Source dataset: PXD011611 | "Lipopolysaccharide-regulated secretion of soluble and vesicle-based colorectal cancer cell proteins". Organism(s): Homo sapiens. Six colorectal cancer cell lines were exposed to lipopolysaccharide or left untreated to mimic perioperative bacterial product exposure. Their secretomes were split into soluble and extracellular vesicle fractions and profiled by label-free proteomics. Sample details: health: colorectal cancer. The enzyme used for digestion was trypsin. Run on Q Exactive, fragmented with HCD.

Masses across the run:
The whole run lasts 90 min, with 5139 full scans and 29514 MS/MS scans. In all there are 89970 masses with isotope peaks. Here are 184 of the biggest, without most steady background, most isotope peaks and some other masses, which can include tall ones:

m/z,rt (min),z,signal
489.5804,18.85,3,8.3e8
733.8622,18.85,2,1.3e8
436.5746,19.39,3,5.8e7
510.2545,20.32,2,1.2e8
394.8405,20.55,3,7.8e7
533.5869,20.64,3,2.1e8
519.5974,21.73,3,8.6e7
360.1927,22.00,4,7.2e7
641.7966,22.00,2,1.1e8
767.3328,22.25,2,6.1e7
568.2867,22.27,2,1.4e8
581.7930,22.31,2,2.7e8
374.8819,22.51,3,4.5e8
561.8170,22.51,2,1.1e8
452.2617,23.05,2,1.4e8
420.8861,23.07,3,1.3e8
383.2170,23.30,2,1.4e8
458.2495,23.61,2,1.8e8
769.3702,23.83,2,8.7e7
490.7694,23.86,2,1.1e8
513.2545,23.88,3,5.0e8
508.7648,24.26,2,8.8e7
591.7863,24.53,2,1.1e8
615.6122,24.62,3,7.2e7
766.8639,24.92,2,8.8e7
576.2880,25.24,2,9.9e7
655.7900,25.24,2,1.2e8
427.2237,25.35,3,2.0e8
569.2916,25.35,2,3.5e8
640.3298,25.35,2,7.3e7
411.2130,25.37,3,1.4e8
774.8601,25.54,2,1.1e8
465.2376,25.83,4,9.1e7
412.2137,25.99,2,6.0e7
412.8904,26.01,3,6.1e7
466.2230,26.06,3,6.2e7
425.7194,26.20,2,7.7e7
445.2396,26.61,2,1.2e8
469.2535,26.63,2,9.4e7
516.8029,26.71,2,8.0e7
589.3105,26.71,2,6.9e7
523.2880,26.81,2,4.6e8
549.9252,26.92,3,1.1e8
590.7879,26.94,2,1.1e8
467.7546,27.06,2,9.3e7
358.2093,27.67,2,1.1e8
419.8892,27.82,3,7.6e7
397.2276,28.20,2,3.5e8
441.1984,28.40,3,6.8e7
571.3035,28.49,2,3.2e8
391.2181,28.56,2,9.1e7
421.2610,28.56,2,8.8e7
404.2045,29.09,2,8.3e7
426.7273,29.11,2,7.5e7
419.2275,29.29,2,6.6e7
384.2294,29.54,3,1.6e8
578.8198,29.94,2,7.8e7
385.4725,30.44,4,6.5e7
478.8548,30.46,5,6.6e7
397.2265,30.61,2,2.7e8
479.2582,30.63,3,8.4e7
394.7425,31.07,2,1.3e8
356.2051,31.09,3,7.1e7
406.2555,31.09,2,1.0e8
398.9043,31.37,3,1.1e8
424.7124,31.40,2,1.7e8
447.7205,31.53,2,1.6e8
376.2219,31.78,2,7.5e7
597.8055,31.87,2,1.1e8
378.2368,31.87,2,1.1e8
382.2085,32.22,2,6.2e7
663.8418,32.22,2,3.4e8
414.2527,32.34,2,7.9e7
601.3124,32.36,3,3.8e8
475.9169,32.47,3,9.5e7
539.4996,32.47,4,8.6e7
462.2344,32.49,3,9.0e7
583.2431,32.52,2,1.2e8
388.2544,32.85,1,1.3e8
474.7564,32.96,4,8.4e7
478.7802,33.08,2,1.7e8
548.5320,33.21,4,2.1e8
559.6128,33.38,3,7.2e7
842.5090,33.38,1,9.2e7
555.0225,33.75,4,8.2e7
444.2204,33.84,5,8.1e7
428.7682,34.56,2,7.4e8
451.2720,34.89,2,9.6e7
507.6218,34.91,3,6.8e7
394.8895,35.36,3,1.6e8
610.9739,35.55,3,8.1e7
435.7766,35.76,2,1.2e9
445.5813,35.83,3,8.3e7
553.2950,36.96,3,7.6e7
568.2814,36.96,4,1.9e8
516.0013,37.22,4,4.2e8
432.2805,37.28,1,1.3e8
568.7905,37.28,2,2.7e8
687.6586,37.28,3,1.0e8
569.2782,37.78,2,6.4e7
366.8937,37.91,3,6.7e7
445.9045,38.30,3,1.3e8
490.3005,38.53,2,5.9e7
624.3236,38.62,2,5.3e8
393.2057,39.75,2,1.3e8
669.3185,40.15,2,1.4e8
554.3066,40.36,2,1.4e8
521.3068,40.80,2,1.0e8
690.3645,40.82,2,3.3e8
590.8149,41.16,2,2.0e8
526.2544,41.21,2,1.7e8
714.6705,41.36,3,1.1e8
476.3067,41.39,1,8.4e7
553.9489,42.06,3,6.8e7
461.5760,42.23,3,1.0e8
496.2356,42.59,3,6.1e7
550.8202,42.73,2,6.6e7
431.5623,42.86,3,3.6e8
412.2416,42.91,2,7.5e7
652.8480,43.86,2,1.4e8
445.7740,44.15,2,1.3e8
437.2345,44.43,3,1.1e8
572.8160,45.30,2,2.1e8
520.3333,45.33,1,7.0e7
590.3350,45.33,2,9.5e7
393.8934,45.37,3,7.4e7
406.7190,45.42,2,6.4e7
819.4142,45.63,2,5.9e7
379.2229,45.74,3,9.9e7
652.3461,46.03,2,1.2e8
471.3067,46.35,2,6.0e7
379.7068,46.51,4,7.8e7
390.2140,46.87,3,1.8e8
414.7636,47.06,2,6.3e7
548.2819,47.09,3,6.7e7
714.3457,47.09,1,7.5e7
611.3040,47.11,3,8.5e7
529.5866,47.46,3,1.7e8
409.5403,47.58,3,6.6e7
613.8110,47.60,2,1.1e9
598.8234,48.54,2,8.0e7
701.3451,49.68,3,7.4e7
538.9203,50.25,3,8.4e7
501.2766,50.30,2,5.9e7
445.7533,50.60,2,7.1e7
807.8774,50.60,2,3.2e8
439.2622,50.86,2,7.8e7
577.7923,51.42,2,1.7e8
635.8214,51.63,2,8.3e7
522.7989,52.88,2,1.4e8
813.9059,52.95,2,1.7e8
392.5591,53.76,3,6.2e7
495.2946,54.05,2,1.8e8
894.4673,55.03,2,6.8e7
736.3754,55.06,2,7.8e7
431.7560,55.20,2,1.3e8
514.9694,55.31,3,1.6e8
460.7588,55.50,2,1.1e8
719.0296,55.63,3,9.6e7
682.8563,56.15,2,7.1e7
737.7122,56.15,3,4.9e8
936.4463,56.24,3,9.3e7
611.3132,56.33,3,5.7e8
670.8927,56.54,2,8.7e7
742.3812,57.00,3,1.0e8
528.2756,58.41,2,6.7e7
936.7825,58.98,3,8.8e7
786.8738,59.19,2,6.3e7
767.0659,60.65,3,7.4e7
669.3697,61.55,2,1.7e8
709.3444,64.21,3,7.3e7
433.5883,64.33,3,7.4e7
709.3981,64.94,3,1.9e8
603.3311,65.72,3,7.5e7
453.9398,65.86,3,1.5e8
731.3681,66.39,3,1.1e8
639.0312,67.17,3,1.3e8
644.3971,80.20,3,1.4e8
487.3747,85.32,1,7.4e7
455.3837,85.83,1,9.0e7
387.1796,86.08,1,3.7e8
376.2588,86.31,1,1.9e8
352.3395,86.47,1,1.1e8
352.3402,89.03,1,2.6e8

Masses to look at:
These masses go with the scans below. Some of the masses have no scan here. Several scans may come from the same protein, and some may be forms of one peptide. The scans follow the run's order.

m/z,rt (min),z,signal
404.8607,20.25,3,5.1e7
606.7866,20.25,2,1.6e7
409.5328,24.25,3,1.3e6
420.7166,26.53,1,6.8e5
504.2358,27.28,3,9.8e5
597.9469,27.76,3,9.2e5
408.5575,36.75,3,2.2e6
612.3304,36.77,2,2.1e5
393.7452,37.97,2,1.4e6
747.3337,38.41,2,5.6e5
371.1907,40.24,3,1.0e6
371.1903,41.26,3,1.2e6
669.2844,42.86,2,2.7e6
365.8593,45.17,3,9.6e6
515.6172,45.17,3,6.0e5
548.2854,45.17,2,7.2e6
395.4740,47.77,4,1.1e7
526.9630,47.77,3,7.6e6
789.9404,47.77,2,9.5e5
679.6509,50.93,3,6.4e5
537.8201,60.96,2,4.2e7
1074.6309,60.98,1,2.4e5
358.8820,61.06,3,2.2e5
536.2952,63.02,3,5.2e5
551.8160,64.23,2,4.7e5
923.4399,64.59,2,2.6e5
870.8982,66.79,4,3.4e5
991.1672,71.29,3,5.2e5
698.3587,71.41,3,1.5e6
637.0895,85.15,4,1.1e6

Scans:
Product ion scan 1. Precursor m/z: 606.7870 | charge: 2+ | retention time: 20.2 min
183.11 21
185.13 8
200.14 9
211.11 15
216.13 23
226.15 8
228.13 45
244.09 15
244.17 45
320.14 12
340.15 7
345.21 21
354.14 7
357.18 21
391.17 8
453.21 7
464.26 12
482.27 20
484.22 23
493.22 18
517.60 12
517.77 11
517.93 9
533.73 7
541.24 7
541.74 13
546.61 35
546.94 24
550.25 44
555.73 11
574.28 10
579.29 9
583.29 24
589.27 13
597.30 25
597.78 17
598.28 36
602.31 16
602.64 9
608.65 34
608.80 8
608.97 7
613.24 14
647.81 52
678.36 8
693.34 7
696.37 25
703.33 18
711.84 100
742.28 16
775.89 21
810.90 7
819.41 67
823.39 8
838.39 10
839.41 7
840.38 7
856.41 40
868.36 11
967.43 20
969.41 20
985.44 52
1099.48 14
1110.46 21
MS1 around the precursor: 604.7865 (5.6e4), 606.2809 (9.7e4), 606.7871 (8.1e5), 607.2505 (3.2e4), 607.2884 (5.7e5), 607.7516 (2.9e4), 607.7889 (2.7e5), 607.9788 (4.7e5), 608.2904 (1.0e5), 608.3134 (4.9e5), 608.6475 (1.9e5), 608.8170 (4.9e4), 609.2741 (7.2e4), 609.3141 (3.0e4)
Marked peaks:
y2 244.17
y3 345.21
y4 482.27
y5 597.30
y6 696.37
y7 856.41
y8 985.44
y8²⁺ 493.22
y9 1099.48
y9²⁺ 550.25
b2 228.13
b3 357.18
b7 868.36
b8 969.41
y2-H2O 226.15
y4-H2O 464.26
y5-H2O 579.29
y6-H2O 678.36
y7-H2O 838.39
y8-H2O 967.43
y8-H2O²⁺ 484.22
y9-H2O²⁺ 541.24
y9-NH3²⁺ 541.74
b2-NH3 211.11
b3-NH3 340.15
a2 200.14
precursor-H2O²⁺ 597.78
precursor-NH3²⁺ 598.28
int NE 244.09
int DHT 354.14
int VDHT 453.21
Best match: LNEC[Carbamidomethyl]VDHTPK
Assignment confidence: firm

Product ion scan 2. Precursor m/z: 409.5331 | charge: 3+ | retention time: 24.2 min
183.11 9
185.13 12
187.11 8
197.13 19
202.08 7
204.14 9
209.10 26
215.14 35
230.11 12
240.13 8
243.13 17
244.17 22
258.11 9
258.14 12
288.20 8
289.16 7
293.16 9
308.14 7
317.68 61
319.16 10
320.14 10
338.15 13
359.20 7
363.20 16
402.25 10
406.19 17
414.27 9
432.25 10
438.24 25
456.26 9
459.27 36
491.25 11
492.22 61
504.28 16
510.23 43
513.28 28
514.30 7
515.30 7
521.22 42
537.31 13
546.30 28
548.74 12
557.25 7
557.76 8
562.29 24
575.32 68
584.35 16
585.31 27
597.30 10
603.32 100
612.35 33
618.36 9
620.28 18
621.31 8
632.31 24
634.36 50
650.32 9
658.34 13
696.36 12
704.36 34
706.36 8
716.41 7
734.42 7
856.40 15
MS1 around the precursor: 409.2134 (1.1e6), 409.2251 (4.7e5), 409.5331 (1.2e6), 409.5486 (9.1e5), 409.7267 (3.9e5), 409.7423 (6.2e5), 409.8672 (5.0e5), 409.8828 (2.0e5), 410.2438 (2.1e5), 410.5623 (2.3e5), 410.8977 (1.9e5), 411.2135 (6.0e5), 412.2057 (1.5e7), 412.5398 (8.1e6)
Marked peaks:
y2 244.17
y5 597.30
y6 696.36
y7 856.40
y9²⁺ 557.25
b8²⁺ 492.22
y9-NH3²⁺ 548.74
y9²⁺ isotope 557.76
Best match: LNE[Methyl]C[Carbamidomethyl]VDHTPK
Assignment confidence: tentative

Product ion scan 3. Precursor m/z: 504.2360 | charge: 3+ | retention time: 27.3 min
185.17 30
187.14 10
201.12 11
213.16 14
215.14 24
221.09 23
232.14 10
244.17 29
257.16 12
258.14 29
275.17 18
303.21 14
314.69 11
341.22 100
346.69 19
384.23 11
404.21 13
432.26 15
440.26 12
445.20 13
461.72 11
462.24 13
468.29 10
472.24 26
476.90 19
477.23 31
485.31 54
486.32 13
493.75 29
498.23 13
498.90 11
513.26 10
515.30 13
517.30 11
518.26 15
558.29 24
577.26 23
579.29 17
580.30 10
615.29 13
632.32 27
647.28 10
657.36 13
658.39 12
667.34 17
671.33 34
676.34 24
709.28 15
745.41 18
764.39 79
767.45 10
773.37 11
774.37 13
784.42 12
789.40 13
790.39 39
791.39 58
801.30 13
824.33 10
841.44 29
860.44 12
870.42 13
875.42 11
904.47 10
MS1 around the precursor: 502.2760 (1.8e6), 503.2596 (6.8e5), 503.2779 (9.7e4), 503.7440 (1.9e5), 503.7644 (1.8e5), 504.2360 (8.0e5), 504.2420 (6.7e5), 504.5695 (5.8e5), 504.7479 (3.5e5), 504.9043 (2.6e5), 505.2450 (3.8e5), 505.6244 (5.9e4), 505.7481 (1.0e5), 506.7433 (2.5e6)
Marked peaks:
y2 303.21
y3 432.26
y4 579.29
y5²⁺ 346.69
y6²⁺ 404.21
y7²⁺ 461.72
y8²⁺ 518.26
y4-CH4SO 515.30
y5-CH4SO²⁺ 314.69
b7-H2O 801.30
precursor-H2O³⁺ 498.23
Best match: QAEM[Oxidation]LDDLM[Oxidation]EKR
Assignment confidence: good

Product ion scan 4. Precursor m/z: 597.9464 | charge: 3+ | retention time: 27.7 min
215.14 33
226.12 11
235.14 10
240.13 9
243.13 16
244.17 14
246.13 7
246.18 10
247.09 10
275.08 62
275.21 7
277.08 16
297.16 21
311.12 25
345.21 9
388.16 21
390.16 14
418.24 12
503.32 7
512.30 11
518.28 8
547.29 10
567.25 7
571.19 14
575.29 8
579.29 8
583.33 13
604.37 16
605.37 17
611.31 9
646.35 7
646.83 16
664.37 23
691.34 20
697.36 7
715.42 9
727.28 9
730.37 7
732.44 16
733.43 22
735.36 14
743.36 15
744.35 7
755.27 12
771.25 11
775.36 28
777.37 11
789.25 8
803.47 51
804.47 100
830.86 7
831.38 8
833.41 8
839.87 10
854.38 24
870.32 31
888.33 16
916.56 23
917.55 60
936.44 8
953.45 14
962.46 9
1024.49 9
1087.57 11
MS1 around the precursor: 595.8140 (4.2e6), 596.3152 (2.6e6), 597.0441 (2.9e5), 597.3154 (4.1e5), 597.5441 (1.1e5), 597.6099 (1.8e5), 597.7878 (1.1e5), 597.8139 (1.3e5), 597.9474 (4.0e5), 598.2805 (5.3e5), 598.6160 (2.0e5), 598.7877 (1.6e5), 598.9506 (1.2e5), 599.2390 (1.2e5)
Marked peaks: no assignments
Best match: unknown

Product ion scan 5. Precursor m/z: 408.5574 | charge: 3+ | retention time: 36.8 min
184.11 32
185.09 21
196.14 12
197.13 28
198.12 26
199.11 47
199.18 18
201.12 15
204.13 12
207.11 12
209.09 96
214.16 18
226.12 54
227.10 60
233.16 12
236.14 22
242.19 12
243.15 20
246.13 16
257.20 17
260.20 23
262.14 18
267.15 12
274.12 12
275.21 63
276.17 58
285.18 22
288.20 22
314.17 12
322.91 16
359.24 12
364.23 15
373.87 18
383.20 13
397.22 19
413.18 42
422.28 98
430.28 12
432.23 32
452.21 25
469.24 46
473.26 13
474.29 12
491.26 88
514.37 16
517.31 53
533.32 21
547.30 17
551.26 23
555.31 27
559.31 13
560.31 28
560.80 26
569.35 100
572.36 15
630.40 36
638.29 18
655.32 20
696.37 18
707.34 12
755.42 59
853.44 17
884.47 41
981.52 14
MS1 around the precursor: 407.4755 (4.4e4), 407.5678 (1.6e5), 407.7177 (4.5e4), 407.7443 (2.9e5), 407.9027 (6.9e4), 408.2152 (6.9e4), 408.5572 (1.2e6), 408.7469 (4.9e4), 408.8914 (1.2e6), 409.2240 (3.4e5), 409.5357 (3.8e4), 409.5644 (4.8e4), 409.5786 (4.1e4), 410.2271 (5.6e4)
Marked peaks:
y2 275.21
y3 422.28
y4 569.35
y4²⁺ 285.18
y5 755.42
y6 884.47
y7 981.52
y7²⁺ 491.26
y8²⁺ 555.31
b2 243.15
b4 469.24
b5 655.32
y2-H2O 257.20
b2-NH3 226.12
b4-NH3 452.21
int PEW 413.18
Best match: NKPEWFFKK
Assignment confidence: firm

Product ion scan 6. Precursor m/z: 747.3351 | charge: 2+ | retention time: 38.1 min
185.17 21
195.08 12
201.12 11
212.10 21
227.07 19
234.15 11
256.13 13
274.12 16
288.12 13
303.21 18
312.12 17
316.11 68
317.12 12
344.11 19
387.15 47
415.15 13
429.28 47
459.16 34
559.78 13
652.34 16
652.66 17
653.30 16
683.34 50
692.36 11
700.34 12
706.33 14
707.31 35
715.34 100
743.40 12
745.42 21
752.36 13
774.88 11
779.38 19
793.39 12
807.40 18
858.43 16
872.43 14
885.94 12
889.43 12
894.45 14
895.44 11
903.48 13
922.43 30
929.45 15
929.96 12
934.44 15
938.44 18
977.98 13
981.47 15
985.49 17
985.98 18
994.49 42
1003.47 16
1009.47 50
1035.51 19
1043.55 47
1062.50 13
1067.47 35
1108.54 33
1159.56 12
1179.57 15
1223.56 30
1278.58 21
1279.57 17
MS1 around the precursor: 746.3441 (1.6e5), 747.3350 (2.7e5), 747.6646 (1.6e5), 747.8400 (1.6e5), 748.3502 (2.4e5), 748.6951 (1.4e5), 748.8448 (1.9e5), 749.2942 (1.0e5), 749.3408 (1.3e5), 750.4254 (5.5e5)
Marked peaks:
y2 303.21
y6 807.40
y7 922.43
y8 1035.51
b3 312.12
b4 459.16
y6-CH4SO 743.40
y7-CH4SO 858.43
precursor-CH4SO²⁺ 715.34
Best match: [Gln->pyro-Glu]-QAEM[Oxidation]LDDLM[Oxidation]EKR
Assignment confidence: good

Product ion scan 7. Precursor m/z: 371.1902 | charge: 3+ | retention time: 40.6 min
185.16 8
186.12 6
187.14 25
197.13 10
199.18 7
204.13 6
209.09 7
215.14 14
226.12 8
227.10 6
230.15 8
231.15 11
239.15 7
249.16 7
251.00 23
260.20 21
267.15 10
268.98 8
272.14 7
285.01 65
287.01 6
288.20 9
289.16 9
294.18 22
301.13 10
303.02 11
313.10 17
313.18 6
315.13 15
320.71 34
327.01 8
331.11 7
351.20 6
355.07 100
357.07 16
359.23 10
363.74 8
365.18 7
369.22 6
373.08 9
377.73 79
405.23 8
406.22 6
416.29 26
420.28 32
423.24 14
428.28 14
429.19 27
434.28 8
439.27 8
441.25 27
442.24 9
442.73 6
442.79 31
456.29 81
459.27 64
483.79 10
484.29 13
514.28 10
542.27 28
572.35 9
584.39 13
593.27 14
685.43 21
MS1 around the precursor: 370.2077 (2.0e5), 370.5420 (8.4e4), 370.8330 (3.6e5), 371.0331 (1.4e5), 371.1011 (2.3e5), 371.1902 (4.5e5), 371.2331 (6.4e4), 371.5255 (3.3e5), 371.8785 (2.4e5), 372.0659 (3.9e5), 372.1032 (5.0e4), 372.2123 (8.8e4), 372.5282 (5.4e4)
Marked peaks: no assignments
Best match: no reliable match

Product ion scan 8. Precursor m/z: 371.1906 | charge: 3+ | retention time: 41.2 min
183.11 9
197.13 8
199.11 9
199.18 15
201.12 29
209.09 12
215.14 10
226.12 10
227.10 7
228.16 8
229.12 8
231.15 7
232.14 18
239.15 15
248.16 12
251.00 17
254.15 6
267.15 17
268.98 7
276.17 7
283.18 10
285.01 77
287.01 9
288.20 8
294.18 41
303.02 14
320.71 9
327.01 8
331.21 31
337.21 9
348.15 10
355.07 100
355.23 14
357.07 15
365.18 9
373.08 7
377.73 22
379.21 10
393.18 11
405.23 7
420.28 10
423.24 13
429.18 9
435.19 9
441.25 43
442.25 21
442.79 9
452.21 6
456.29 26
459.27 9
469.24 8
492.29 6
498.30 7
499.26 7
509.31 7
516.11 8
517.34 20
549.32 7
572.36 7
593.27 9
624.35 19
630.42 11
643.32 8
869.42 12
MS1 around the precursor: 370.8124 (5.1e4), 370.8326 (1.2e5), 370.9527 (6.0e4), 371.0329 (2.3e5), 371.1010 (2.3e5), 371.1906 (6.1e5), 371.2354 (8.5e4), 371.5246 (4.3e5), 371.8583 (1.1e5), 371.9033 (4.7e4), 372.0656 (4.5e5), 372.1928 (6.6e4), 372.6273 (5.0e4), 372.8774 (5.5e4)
Against scan 5, this peptide measures about 112.10 Da lighter. The peaks in common include scan 5's b4. Shifted by that mass, divided by the ion's charge: that scan's y5 to 643.32 (y4 here), y7 to 869.42 (y6 here), y8²⁺ to 499.26 (y7²⁺ here).
Marked peaks:
y2 294.18
y3 441.25
y4 643.32
y6 869.42
y7²⁺ 499.26
b4 469.24
y2-H2O 276.17
y3-H2O 423.24
b2-NH3 226.12
b4-NH3 452.21
Best match: NKPEW[Oxidation]FFK
Assignment confidence: good

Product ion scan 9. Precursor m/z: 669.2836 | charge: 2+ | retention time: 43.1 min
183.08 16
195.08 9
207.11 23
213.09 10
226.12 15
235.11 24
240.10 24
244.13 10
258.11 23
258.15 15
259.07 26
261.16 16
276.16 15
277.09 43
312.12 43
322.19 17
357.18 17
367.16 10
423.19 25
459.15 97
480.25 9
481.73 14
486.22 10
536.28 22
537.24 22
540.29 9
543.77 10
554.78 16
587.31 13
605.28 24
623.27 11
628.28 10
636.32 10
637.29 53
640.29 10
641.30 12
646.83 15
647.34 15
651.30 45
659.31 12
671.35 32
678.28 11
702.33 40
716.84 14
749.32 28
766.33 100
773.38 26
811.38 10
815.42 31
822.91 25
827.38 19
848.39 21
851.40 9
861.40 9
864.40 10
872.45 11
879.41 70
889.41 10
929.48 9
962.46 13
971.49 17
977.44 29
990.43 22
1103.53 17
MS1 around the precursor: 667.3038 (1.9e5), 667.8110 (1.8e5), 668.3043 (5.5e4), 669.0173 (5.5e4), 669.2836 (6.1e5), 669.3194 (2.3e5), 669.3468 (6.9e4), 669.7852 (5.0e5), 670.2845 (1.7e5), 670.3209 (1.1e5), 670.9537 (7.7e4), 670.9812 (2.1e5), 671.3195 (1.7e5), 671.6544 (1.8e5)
Relative to scan 6, this peptide measures about 156.10 Da lighter. The peaks in common include that scan's b3 and b4. Shifted by that mass: scan 6's y6 to 651.30 (y5 here), y7 to 766.33 (y6 here), y8 to 879.41 (y7 here).
Marked peaks:
y2 276.16
y3 423.19
y4 536.28
y5 651.30
y6 766.33
y7 879.41
b2 183.08
b3 312.12
b4 459.15
y2-H2O 258.15
y5-CH4SO 587.31
y6-CH4SO 702.33
y7-CH4SO 815.42
y7-H2O 861.40
y8-CH4SO 962.46
b6-CH4SO 623.27
precursor-CH4SO²⁺ 637.29
Best match: [Gln->pyro-Glu]-QAEM[Oxidation]LDDLM[Oxidation]EK
Assignment confidence: firm

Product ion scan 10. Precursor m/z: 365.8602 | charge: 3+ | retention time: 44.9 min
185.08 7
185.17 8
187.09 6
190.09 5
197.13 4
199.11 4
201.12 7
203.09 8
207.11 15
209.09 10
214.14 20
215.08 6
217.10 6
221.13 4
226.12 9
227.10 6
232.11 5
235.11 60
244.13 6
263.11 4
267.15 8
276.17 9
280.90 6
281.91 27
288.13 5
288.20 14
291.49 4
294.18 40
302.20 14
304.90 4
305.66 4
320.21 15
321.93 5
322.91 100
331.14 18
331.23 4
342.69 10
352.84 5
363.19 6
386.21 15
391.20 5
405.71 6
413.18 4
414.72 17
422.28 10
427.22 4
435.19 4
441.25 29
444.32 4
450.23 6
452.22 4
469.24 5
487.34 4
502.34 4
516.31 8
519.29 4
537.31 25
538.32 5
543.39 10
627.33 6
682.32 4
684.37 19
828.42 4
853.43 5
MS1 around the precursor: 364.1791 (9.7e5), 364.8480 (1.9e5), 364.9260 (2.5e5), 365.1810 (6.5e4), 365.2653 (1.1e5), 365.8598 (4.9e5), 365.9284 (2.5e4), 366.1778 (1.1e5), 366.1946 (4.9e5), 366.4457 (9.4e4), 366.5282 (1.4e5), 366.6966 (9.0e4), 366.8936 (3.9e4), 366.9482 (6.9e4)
Compared with scan 8, this peptide measures about 15.99 Da lighter. The peaks in common include that scan's b4, y2 and y3. Moved by the same mass: that scan's y4 to 627.33, y6 to 853.43.
Marked peaks:
y2 294.18
y3 441.25
y3²⁺ 221.13
y4 627.33
y6 853.43
y6²⁺ 427.22
b4 469.24
y2-H2O 276.17
y4-NH3²⁺ 305.66
b2-NH3 226.12
b4-NH3 452.22
Best match: NKPEWFFK
Assignment confidence: firm

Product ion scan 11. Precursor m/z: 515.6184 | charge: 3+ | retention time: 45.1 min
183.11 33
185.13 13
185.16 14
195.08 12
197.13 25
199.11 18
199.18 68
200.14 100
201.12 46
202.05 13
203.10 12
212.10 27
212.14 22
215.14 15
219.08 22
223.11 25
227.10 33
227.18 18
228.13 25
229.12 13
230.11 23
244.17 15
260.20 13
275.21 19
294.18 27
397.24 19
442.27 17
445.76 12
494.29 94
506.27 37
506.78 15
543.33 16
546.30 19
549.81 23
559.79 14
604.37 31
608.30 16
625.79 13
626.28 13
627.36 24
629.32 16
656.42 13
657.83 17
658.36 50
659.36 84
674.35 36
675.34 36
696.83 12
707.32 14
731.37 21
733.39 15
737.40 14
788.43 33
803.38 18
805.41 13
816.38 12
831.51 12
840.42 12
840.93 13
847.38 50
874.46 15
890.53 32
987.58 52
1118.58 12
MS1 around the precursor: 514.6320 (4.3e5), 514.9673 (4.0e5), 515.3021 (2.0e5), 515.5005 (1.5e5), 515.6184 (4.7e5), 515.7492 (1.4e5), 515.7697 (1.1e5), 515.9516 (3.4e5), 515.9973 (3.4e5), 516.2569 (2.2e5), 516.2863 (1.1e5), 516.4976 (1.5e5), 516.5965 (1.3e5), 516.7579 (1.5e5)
Marked peaks:
y2 275.21
y5 604.37
y7 831.51
y11²⁺ 659.36
b2 228.13
y11-CH4SO²⁺ 627.36
a2 200.14
Best match: NLPEIM[Oxidation]NITEVKK
Assignment confidence: good

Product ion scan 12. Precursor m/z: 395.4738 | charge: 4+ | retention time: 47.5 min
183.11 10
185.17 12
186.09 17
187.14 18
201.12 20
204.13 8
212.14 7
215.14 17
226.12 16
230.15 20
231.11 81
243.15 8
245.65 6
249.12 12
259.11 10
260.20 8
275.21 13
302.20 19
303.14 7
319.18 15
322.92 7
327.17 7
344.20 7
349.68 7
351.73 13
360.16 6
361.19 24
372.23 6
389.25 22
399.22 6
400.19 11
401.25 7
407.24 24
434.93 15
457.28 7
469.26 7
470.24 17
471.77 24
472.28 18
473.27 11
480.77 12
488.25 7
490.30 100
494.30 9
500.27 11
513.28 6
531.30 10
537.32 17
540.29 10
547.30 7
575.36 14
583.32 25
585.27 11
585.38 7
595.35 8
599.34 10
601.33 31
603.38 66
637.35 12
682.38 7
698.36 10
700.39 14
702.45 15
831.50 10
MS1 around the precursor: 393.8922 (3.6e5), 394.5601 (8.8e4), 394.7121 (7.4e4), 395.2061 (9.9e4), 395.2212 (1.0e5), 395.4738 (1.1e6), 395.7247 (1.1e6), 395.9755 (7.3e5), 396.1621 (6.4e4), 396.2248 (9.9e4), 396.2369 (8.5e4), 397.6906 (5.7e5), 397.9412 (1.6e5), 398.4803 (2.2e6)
Marked peaks:
y2 275.21
y3 389.25
y4 490.30
y4²⁺ 245.65
y5 603.38
y5²⁺ 302.20
y6 702.45
y6²⁺ 351.73
y7 831.50
y8²⁺ 480.77
y9²⁺ 537.32
y10³⁺ 401.25
y11³⁺ 434.93
y3-NH3 372.23
y4-NH3 473.27
y5-H2O 585.38
y7-H2O²⁺ 407.24
y8-H2O²⁺ 471.77
b2-H2O 259.11
b3-H2O 360.16
b4-H2O 488.25
b5-H2O 601.33
a2 249.12
int LT-CO 187.14
int TK-H2O 212.14
int LT 215.14
int TK 230.15
int TNK 344.20
int LTNK 457.28
int TKLE 472.28
int KLEE 500.27
Best match: EFTKLEEVLTNKK
Assignment confidence: firm

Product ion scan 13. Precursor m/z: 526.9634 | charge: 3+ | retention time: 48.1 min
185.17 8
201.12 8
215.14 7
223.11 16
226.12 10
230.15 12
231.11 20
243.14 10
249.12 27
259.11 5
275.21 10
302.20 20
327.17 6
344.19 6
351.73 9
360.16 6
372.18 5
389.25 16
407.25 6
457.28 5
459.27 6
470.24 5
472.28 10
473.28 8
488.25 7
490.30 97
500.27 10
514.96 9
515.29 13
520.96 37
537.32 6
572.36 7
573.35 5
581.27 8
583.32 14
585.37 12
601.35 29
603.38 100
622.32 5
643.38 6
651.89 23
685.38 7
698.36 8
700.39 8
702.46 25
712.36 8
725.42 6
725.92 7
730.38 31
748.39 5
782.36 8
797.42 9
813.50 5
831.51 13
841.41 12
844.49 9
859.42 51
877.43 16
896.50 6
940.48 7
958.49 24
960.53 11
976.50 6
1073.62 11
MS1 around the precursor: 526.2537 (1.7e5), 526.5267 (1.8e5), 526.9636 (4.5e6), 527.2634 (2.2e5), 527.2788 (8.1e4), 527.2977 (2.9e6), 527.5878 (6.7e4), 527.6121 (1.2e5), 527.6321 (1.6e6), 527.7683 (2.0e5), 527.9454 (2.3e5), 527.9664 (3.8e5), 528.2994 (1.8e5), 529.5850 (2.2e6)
The same neutral mass as scan 12, in a different charge state. Recurring here: that scan's y2, y3, y4, y5, y5²⁺, y6, y6²⁺ and y9²⁺.
Marked peaks:
y2 275.21
y3 389.25
y4 490.30
y5 603.38
y5²⁺ 302.20
y6 702.46
y6²⁺ 351.73
y9 1073.62
y9²⁺ 537.32
y11²⁺ 651.89
y12²⁺ 725.42
b6 748.39
b7 877.43
b8 976.50
y4-NH3 473.28
y5-H2O 585.37
y7-H2O²⁺ 407.25
b2-H2O 259.11
b3-H2O 360.16
b4-H2O 488.25
b6-H2O 730.38
b7-H2O 859.42
b8-H2O 958.49
a2 249.12
precursor-H2O³⁺ 520.96
int LT 215.14
int TK 230.15
int NK 243.14
int TNK 344.19
int LEE 372.18
int KLEE 500.27
y12²⁺ isotope 725.92
Best match: EFTKLEEVLTNKK
Assignment confidence: firm

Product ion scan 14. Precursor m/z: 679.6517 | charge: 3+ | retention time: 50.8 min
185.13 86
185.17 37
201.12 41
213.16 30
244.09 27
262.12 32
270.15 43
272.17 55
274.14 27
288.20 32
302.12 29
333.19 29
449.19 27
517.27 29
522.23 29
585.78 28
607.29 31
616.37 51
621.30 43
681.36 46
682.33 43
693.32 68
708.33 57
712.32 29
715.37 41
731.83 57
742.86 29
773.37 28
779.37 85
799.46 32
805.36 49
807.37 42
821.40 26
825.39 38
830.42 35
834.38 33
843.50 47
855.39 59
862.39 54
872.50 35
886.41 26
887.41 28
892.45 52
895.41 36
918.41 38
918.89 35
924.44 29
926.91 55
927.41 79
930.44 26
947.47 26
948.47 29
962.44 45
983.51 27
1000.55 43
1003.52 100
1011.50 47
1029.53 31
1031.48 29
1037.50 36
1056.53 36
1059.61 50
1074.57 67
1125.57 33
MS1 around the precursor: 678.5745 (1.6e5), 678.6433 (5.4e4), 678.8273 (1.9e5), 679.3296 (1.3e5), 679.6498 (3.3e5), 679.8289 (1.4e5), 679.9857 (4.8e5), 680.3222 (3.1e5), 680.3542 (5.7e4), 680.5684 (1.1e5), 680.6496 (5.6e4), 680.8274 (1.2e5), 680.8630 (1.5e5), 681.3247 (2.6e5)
Marked peaks:
y2 288.20
y5 607.29
y6 708.33
y7 779.37
y8 892.45
y9 1029.53
y12²⁺ 731.83
y13²⁺ 805.36
y14²⁺ 862.39
y15²⁺ 926.91
y16²⁺ 962.44
b2 185.13
b7 834.38
y7-CH4SO 715.37
y9-H2O 1011.50
y13-CH4SO²⁺ 773.37
y15-NH3²⁺ 918.41
y16-CH4SO²⁺ 930.44
y15²⁺ isotope 927.41
Best match: LAENFC[Carbamidomethyl]VC[Propionamide]HLATGDM[Oxidation]LR
Assignment confidence: good

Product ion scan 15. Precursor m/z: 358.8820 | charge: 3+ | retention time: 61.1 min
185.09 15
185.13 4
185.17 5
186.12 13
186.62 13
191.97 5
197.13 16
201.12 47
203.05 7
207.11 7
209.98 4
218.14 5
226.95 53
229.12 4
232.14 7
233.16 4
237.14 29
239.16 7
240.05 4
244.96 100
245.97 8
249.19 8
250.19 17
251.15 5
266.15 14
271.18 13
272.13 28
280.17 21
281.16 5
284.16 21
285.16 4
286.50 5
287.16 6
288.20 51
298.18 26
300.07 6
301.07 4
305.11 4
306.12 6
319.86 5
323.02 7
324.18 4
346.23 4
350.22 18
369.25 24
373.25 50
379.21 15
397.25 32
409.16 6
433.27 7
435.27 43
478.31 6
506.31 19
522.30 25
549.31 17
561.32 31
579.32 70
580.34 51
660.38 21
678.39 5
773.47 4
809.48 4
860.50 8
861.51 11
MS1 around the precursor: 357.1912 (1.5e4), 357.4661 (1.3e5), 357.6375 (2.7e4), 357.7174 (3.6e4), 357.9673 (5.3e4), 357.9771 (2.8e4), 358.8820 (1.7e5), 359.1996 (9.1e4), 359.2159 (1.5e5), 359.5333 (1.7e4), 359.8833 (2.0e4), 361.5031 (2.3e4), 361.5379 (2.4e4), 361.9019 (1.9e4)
Marked peaks:
y2 288.20
y3 435.27
y3²⁺ 218.14
y4 522.30
y5 579.32
y6 678.39
b2 197.13
b3 284.16
b4 397.25
y2-NH3 271.18
y5-H2O 561.32
y5-H2O²⁺ 281.16
y6-H2O 660.38
y7-H2O 773.47
y8-H2O 860.50
b3-H2O 266.15
a4 369.25
int PSL-H2O 280.17
int PSL 298.18
Best match: VPSLVGSFIR
Assignment confidence: firm

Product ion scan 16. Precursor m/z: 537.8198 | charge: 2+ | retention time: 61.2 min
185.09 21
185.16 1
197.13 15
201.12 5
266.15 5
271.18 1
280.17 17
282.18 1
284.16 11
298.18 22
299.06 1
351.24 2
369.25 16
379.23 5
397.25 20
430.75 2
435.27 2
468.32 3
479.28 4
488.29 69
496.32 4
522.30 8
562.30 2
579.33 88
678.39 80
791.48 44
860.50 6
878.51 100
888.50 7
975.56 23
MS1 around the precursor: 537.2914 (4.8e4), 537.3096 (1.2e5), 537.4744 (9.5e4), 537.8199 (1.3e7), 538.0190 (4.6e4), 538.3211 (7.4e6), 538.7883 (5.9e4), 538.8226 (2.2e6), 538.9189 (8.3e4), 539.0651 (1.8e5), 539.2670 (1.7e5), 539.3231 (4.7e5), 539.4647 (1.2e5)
Same neutral mass as scan 15, in a different charge state and at about the same time. Shared peaks include scan 15's b2, b3, b4, y3, y4, y5 and y6.
Marked peaks:
y3 435.27
y4 522.30
y5 579.33
y6 678.39
y7 791.48
y8 878.51
y9 975.56
y9²⁺ 488.29
b2 197.13
b3 284.16
b4 397.25
b5 496.32
y2-NH3 271.18
y5-NH3 562.30
y8-H2O 860.50
y8-H2O²⁺ 430.75
y9-H2O²⁺ 479.28
b3-H2O 266.15
b4-H2O 379.23
a4 369.25
a5 468.32
int PS 185.09
int SL 201.12
int PSL-H2O 280.17
int PSL 298.18
Best match: VPSLVGSFIR
Assignment confidence: firm

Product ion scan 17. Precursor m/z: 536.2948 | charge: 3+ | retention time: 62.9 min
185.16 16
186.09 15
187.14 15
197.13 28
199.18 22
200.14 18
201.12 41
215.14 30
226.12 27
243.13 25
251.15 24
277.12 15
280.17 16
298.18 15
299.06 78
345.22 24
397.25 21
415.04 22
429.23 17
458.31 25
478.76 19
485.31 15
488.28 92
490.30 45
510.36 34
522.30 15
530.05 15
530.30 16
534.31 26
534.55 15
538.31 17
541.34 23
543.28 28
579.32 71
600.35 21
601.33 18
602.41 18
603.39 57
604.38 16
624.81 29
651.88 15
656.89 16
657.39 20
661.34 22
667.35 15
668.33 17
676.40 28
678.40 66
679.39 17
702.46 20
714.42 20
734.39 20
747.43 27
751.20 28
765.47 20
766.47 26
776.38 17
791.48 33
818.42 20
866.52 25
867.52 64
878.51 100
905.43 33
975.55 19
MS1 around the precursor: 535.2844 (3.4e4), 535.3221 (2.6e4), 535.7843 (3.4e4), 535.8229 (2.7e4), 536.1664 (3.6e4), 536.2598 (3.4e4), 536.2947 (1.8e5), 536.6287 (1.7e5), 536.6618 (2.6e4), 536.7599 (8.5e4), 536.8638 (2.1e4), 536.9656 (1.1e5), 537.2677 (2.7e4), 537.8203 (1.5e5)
Marked peaks:
y4 490.30
y5 603.39
y6 702.46
b2 277.12
b6 776.38
b7 905.43
precursor-H2O³⁺ 530.30
Best match: EFT[Formyl]KLEEVLTNKK
Assignment confidence: speculative
Could also be: [Formyl]-EFTKLEEVLTNKK (speculative)
Localization is not certain.

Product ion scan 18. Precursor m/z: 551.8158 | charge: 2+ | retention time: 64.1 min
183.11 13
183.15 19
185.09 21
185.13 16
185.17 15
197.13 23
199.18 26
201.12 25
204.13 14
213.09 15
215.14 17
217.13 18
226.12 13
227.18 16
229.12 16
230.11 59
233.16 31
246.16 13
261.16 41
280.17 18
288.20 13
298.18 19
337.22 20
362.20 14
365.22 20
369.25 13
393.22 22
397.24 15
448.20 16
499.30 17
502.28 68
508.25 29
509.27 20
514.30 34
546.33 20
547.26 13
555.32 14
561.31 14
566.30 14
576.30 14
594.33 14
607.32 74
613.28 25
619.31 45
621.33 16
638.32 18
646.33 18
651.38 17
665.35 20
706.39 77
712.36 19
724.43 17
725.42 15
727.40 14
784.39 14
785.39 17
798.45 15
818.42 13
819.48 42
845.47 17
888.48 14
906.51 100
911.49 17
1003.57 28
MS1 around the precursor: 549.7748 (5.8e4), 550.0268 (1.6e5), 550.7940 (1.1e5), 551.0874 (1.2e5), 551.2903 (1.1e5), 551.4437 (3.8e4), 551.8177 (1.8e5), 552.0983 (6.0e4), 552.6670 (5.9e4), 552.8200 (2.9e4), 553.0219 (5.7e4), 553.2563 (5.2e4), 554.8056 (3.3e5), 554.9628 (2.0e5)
Compared with scan 16, the neutral mass is about 27.99 Da heavier. Recurring here: scan 16's b2 and b4. Moved by the same mass: scan 16's y5 to 607.32, y6 to 706.39, y7 to 819.48, y8 to 906.51, y9 to 1003.57.
Marked peaks:
y2 288.20
y5 607.32
y6 706.39
y7 819.48
y8 906.51
y9 1003.57
y9²⁺ 502.28
b2 197.13
b4 397.24
a4 369.25
int PSL-H2O 280.17
int PSL 298.18
Best match: VPSLVGS[Formyl]FIR
Assignment confidence: good

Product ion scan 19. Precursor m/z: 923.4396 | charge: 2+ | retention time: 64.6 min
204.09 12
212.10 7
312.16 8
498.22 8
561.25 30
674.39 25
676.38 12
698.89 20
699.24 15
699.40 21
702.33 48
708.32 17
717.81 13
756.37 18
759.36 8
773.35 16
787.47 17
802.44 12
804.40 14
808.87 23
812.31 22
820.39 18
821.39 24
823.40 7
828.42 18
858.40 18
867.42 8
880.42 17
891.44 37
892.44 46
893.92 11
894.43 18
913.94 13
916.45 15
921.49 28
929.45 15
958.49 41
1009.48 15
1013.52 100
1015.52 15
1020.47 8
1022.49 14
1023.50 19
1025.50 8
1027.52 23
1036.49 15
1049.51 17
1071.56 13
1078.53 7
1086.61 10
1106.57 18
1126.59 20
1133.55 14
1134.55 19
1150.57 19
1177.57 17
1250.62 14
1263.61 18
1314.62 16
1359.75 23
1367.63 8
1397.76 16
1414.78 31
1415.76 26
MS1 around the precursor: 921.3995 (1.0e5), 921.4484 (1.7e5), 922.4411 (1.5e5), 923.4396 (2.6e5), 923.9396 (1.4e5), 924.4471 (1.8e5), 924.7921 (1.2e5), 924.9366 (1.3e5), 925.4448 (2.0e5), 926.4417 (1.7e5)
Marked peaks:
y4 561.25
y5 708.32
y6 821.39
y8 1049.51
y9 1177.57
y10 1314.62
b12²⁺ 756.37
y13-NH3²⁺ 820.39
b7-H2O 892.44
Best match: [Acetyl]-M[Oxidation]QLTHQLDLFPEC[Carbamidomethyl]R
Assignment confidence: firm

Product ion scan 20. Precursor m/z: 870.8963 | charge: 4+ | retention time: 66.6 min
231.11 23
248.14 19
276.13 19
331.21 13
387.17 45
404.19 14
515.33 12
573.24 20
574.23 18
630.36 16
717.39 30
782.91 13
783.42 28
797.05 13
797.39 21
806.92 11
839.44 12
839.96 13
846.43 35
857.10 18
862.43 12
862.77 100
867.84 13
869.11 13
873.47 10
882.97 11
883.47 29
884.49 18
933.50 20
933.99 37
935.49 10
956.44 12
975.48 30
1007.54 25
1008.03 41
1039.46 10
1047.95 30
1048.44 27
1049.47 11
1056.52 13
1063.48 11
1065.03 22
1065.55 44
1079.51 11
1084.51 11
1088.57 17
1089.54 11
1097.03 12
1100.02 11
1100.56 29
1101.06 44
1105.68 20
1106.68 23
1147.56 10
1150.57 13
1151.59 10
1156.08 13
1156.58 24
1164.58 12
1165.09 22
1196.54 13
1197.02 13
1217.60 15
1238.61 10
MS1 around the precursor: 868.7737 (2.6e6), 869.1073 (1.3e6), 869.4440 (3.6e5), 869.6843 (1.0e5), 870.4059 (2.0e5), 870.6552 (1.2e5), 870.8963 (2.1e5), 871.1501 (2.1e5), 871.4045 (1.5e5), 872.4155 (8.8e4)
Marked peaks:
y3 331.21
y5 515.33
y6 630.36
y7 717.39
y8 846.43
y9 975.48
y10 1088.57
y11 1217.60
b9 1039.46
b18²⁺ 1048.44
b21²⁺ 1197.02
Best match: ITFPGC[Carbamidomethyl]FTN[Deamidated]TC[Carbamidomethyl]C[Carbamidomethyl]SHPLSNPAELEESDALGVR
Assignment confidence: tentative
Could also be: ITFPGC[Carbamidomethyl]FTNTC[Carbamidomethyl]C[Carbamidomethyl]SHPLSNPAELEESDALGVR as its M+1 isotope (speculative); ITFPGC[Carbamidomethyl]FTNTC[Carbamidomethyl]C[Carbamidomethyl]SHPLSN[Deamidated]PAELEESDALGVR (speculative)

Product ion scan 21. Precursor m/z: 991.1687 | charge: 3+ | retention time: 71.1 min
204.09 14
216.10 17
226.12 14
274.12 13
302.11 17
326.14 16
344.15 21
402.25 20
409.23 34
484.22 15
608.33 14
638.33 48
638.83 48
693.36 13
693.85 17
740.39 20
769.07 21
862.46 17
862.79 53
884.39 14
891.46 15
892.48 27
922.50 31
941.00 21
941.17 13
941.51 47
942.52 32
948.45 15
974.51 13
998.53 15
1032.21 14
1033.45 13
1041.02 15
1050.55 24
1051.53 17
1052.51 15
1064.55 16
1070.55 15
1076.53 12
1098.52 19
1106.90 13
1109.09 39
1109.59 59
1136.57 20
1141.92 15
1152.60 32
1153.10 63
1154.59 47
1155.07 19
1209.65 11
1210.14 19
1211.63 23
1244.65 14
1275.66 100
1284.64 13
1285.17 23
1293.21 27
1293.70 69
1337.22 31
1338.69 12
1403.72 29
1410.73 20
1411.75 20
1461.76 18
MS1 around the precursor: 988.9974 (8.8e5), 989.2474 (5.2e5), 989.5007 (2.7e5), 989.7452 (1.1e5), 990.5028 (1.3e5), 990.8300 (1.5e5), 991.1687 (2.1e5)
Marked peaks:
y3 409.23
y5 608.33
y9 922.50
y11 1050.55
y13 1275.66
y13²⁺ 638.33
y14 1403.72
y22²⁺ 1154.59
y24²⁺ 1284.64
b11 1076.53
y14-H2O²⁺ 693.36
y14-NH3²⁺ 693.85
y13²⁺ isotope 638.83
Best match: GLSGSFLLDGEEFTIQPQGAGGSLAQPHR as its M+2 isotope
Assignment confidence: good

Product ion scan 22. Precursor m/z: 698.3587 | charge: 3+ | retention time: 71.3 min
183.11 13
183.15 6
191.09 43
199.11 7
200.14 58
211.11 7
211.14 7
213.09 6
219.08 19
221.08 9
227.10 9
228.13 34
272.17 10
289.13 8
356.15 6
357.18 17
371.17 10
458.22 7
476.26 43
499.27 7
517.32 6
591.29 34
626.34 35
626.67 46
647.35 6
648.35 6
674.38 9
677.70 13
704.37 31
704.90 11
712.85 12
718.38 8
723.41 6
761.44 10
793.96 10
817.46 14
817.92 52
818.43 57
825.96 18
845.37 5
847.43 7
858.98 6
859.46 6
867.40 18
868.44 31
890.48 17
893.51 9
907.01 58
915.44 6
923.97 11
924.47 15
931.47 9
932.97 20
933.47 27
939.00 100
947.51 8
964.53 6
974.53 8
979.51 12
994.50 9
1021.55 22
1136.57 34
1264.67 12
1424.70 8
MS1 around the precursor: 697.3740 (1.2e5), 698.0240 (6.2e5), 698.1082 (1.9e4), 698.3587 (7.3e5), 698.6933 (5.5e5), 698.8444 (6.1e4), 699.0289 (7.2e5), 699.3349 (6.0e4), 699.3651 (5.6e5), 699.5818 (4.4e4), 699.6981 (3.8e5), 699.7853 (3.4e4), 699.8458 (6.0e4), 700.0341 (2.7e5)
Marked peaks:
y2 272.17
y4 476.26
y5 591.29
y6 704.37
y7 817.46
y8 964.53
y9 1021.55
y10 1136.57
y11 1264.67
y12 1424.70
y12²⁺ 712.85
y14²⁺ 817.92
y15²⁺ 868.44
y16²⁺ 932.97
b2 228.13
b3 357.18
b4 458.22
y16-H2O²⁺ 923.97
b2-NH3 211.11
a2 200.14
int PL-CO 183.15
int TP 199.11
int PL 211.14
int C[Carbamidomethyl]K 289.13
int PLC[Carbamidomethyl] 371.17
int PLC[Carbamidomethyl]K 499.27
y14²⁺ isotope 818.43
y16-H2O²⁺ isotope 924.47
y16²⁺ isotope 933.47
Best match: NLETPLC[Carbamidomethyl]KN[Deamidated]GFLLDGFPR as its M+1 isotope
Assignment confidence: good

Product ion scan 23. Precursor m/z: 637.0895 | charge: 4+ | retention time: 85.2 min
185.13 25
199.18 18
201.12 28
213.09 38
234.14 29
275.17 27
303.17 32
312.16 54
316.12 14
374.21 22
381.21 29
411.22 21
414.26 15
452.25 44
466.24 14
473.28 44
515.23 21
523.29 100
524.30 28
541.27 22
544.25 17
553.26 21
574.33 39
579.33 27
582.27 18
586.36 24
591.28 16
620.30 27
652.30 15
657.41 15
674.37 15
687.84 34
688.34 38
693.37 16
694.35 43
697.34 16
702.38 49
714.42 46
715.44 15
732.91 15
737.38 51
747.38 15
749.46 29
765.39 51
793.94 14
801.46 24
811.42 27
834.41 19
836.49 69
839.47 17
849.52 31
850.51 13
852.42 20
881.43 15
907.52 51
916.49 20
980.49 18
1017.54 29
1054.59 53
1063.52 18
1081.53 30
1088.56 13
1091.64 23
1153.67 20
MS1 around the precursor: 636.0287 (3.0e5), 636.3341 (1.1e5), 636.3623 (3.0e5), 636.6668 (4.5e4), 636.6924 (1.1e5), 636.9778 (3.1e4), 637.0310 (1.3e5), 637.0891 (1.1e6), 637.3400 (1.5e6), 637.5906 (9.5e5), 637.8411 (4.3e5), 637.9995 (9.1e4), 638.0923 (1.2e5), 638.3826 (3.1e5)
Marked peaks:
y2 234.14
y3 381.21
y4 452.25
y5 523.29
y7 749.46
y8 836.49
y9 907.52
y10 1054.59
y11 1153.67
y14²⁺ 732.91
b5 466.24
b6 579.33
b7 694.35
b8 765.39
b9 852.42
b10 980.49
b11 1081.53
b11²⁺ 541.27
b8-H2O 747.38
b9-H2O 834.41
b11-H2O 1063.52
b14-H2O²⁺ 687.84
b14-NH3²⁺ 688.34
b15-H2O²⁺ 737.38
int AI 185.13
int SI 201.12
int PD 213.09
int PDV 312.16
int PDVV 411.22
Best match: GIHSAIDASQTPDVVFASILAAFSK
Assignment confidence: firm

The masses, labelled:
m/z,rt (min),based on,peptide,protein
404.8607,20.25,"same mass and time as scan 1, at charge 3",LNEC[Carbamidomethyl]VDHTPK,GSTO1
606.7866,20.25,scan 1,LNEC[Carbamidomethyl]VDHTPK,GSTO1
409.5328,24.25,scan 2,LNE[Methyl]C[Carbamidomethyl]VDHTPK (only a guess),"GSTO1, if the peptide is right"
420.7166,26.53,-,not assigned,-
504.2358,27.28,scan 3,QAEM[Oxidation]LDDLM[Oxidation]EKR,AK2
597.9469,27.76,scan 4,not assigned,-
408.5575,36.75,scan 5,NKPEWFFKK,GSTO1
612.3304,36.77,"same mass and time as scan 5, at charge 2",NKPEWFFKK,GSTO1
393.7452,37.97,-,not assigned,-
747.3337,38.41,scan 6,[Gln->pyro-Glu]-QAEM[Oxidation]LDDLM[Oxidation]EKR,AK2
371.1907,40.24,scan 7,not assigned,-
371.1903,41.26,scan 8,NKPEW[Oxidation]FFK,GSTO1
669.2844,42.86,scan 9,[Gln->pyro-Glu]-QAEM[Oxidation]LDDLM[Oxidation]EK,AK2
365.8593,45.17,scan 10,NKPEWFFK,GSTO1
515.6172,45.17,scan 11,NLPEIM[Oxidation]NITEVKK,TPRKB
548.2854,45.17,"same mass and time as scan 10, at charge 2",NKPEWFFK,GSTO1
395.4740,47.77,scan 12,EFTKLEEVLTNKK,GSTO1
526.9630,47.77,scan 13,EFTKLEEVLTNKK,GSTO1
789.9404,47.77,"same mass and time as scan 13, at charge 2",EFTKLEEVLTNKK,GSTO1
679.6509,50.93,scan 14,LAENFC[Carbamidomethyl]VC[Propionamide]HLATGDM[Oxidation]LR,AK2
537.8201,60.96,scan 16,VPSLVGSFIR,GSTO1
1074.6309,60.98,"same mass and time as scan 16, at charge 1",VPSLVGSFIR,GSTO1
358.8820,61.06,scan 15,VPSLVGSFIR,GSTO1
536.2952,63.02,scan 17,EFT[Formyl]KLEEVLTNKK (only a guess),"GSTO1, if the peptide is right"
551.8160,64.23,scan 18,VPSLVGS[Formyl]FIR,GSTO1
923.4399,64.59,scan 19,[Acetyl]-M[Oxidation]QLTHQLDLFPEC[Carbamidomethyl]R,TPRKB
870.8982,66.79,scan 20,ITFPGC[Carbamidomethyl]FTN[Deamidated]TC[Carbamidomethyl]C[Carbamidomethyl]SHPLSNPAELEESDALGVR (only a guess),"IDI1, if the peptide is right"
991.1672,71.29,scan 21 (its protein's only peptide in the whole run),GLSGSFLLDGEEFTIQPQGAGGSLAQPHR as its M+2 isotope,ADAMTS8 (rests on one peptide)
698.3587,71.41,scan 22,NLETPLC[Carbamidomethyl]KN[Deamidated]GFLLDGFPR as its M+1 isotope,AK2
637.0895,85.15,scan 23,GIHSAIDASQTPDVVFASILAAFSK,AK2

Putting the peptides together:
- Scans 1, 5, 8, 10, 12, 13, 15, 16 and 18: 5 peptides of Glutathione S-transferase omega-1 (GSTO1, P78417). These scans cover residues 58-66, 123-132, 149-161 and 189-198 of its 241 residues. Scans 2 and 17 may belong here too.
- Scans 3, 6, 9, 14, 22 and 23: 5 peptides of Adenylate kinase 2, mitochondrial (AK2, P54819). These scans cover residues 35-51, 86-103, 107-118 and 205-229 of its 239 residues.
- Scans 11 and 19: 2 peptides of EKC/KEOPS complex subunit TPRKB (TPRKB, Q9Y3C4). These scans cover residues 1-14 and 135-147 of its 175 residues.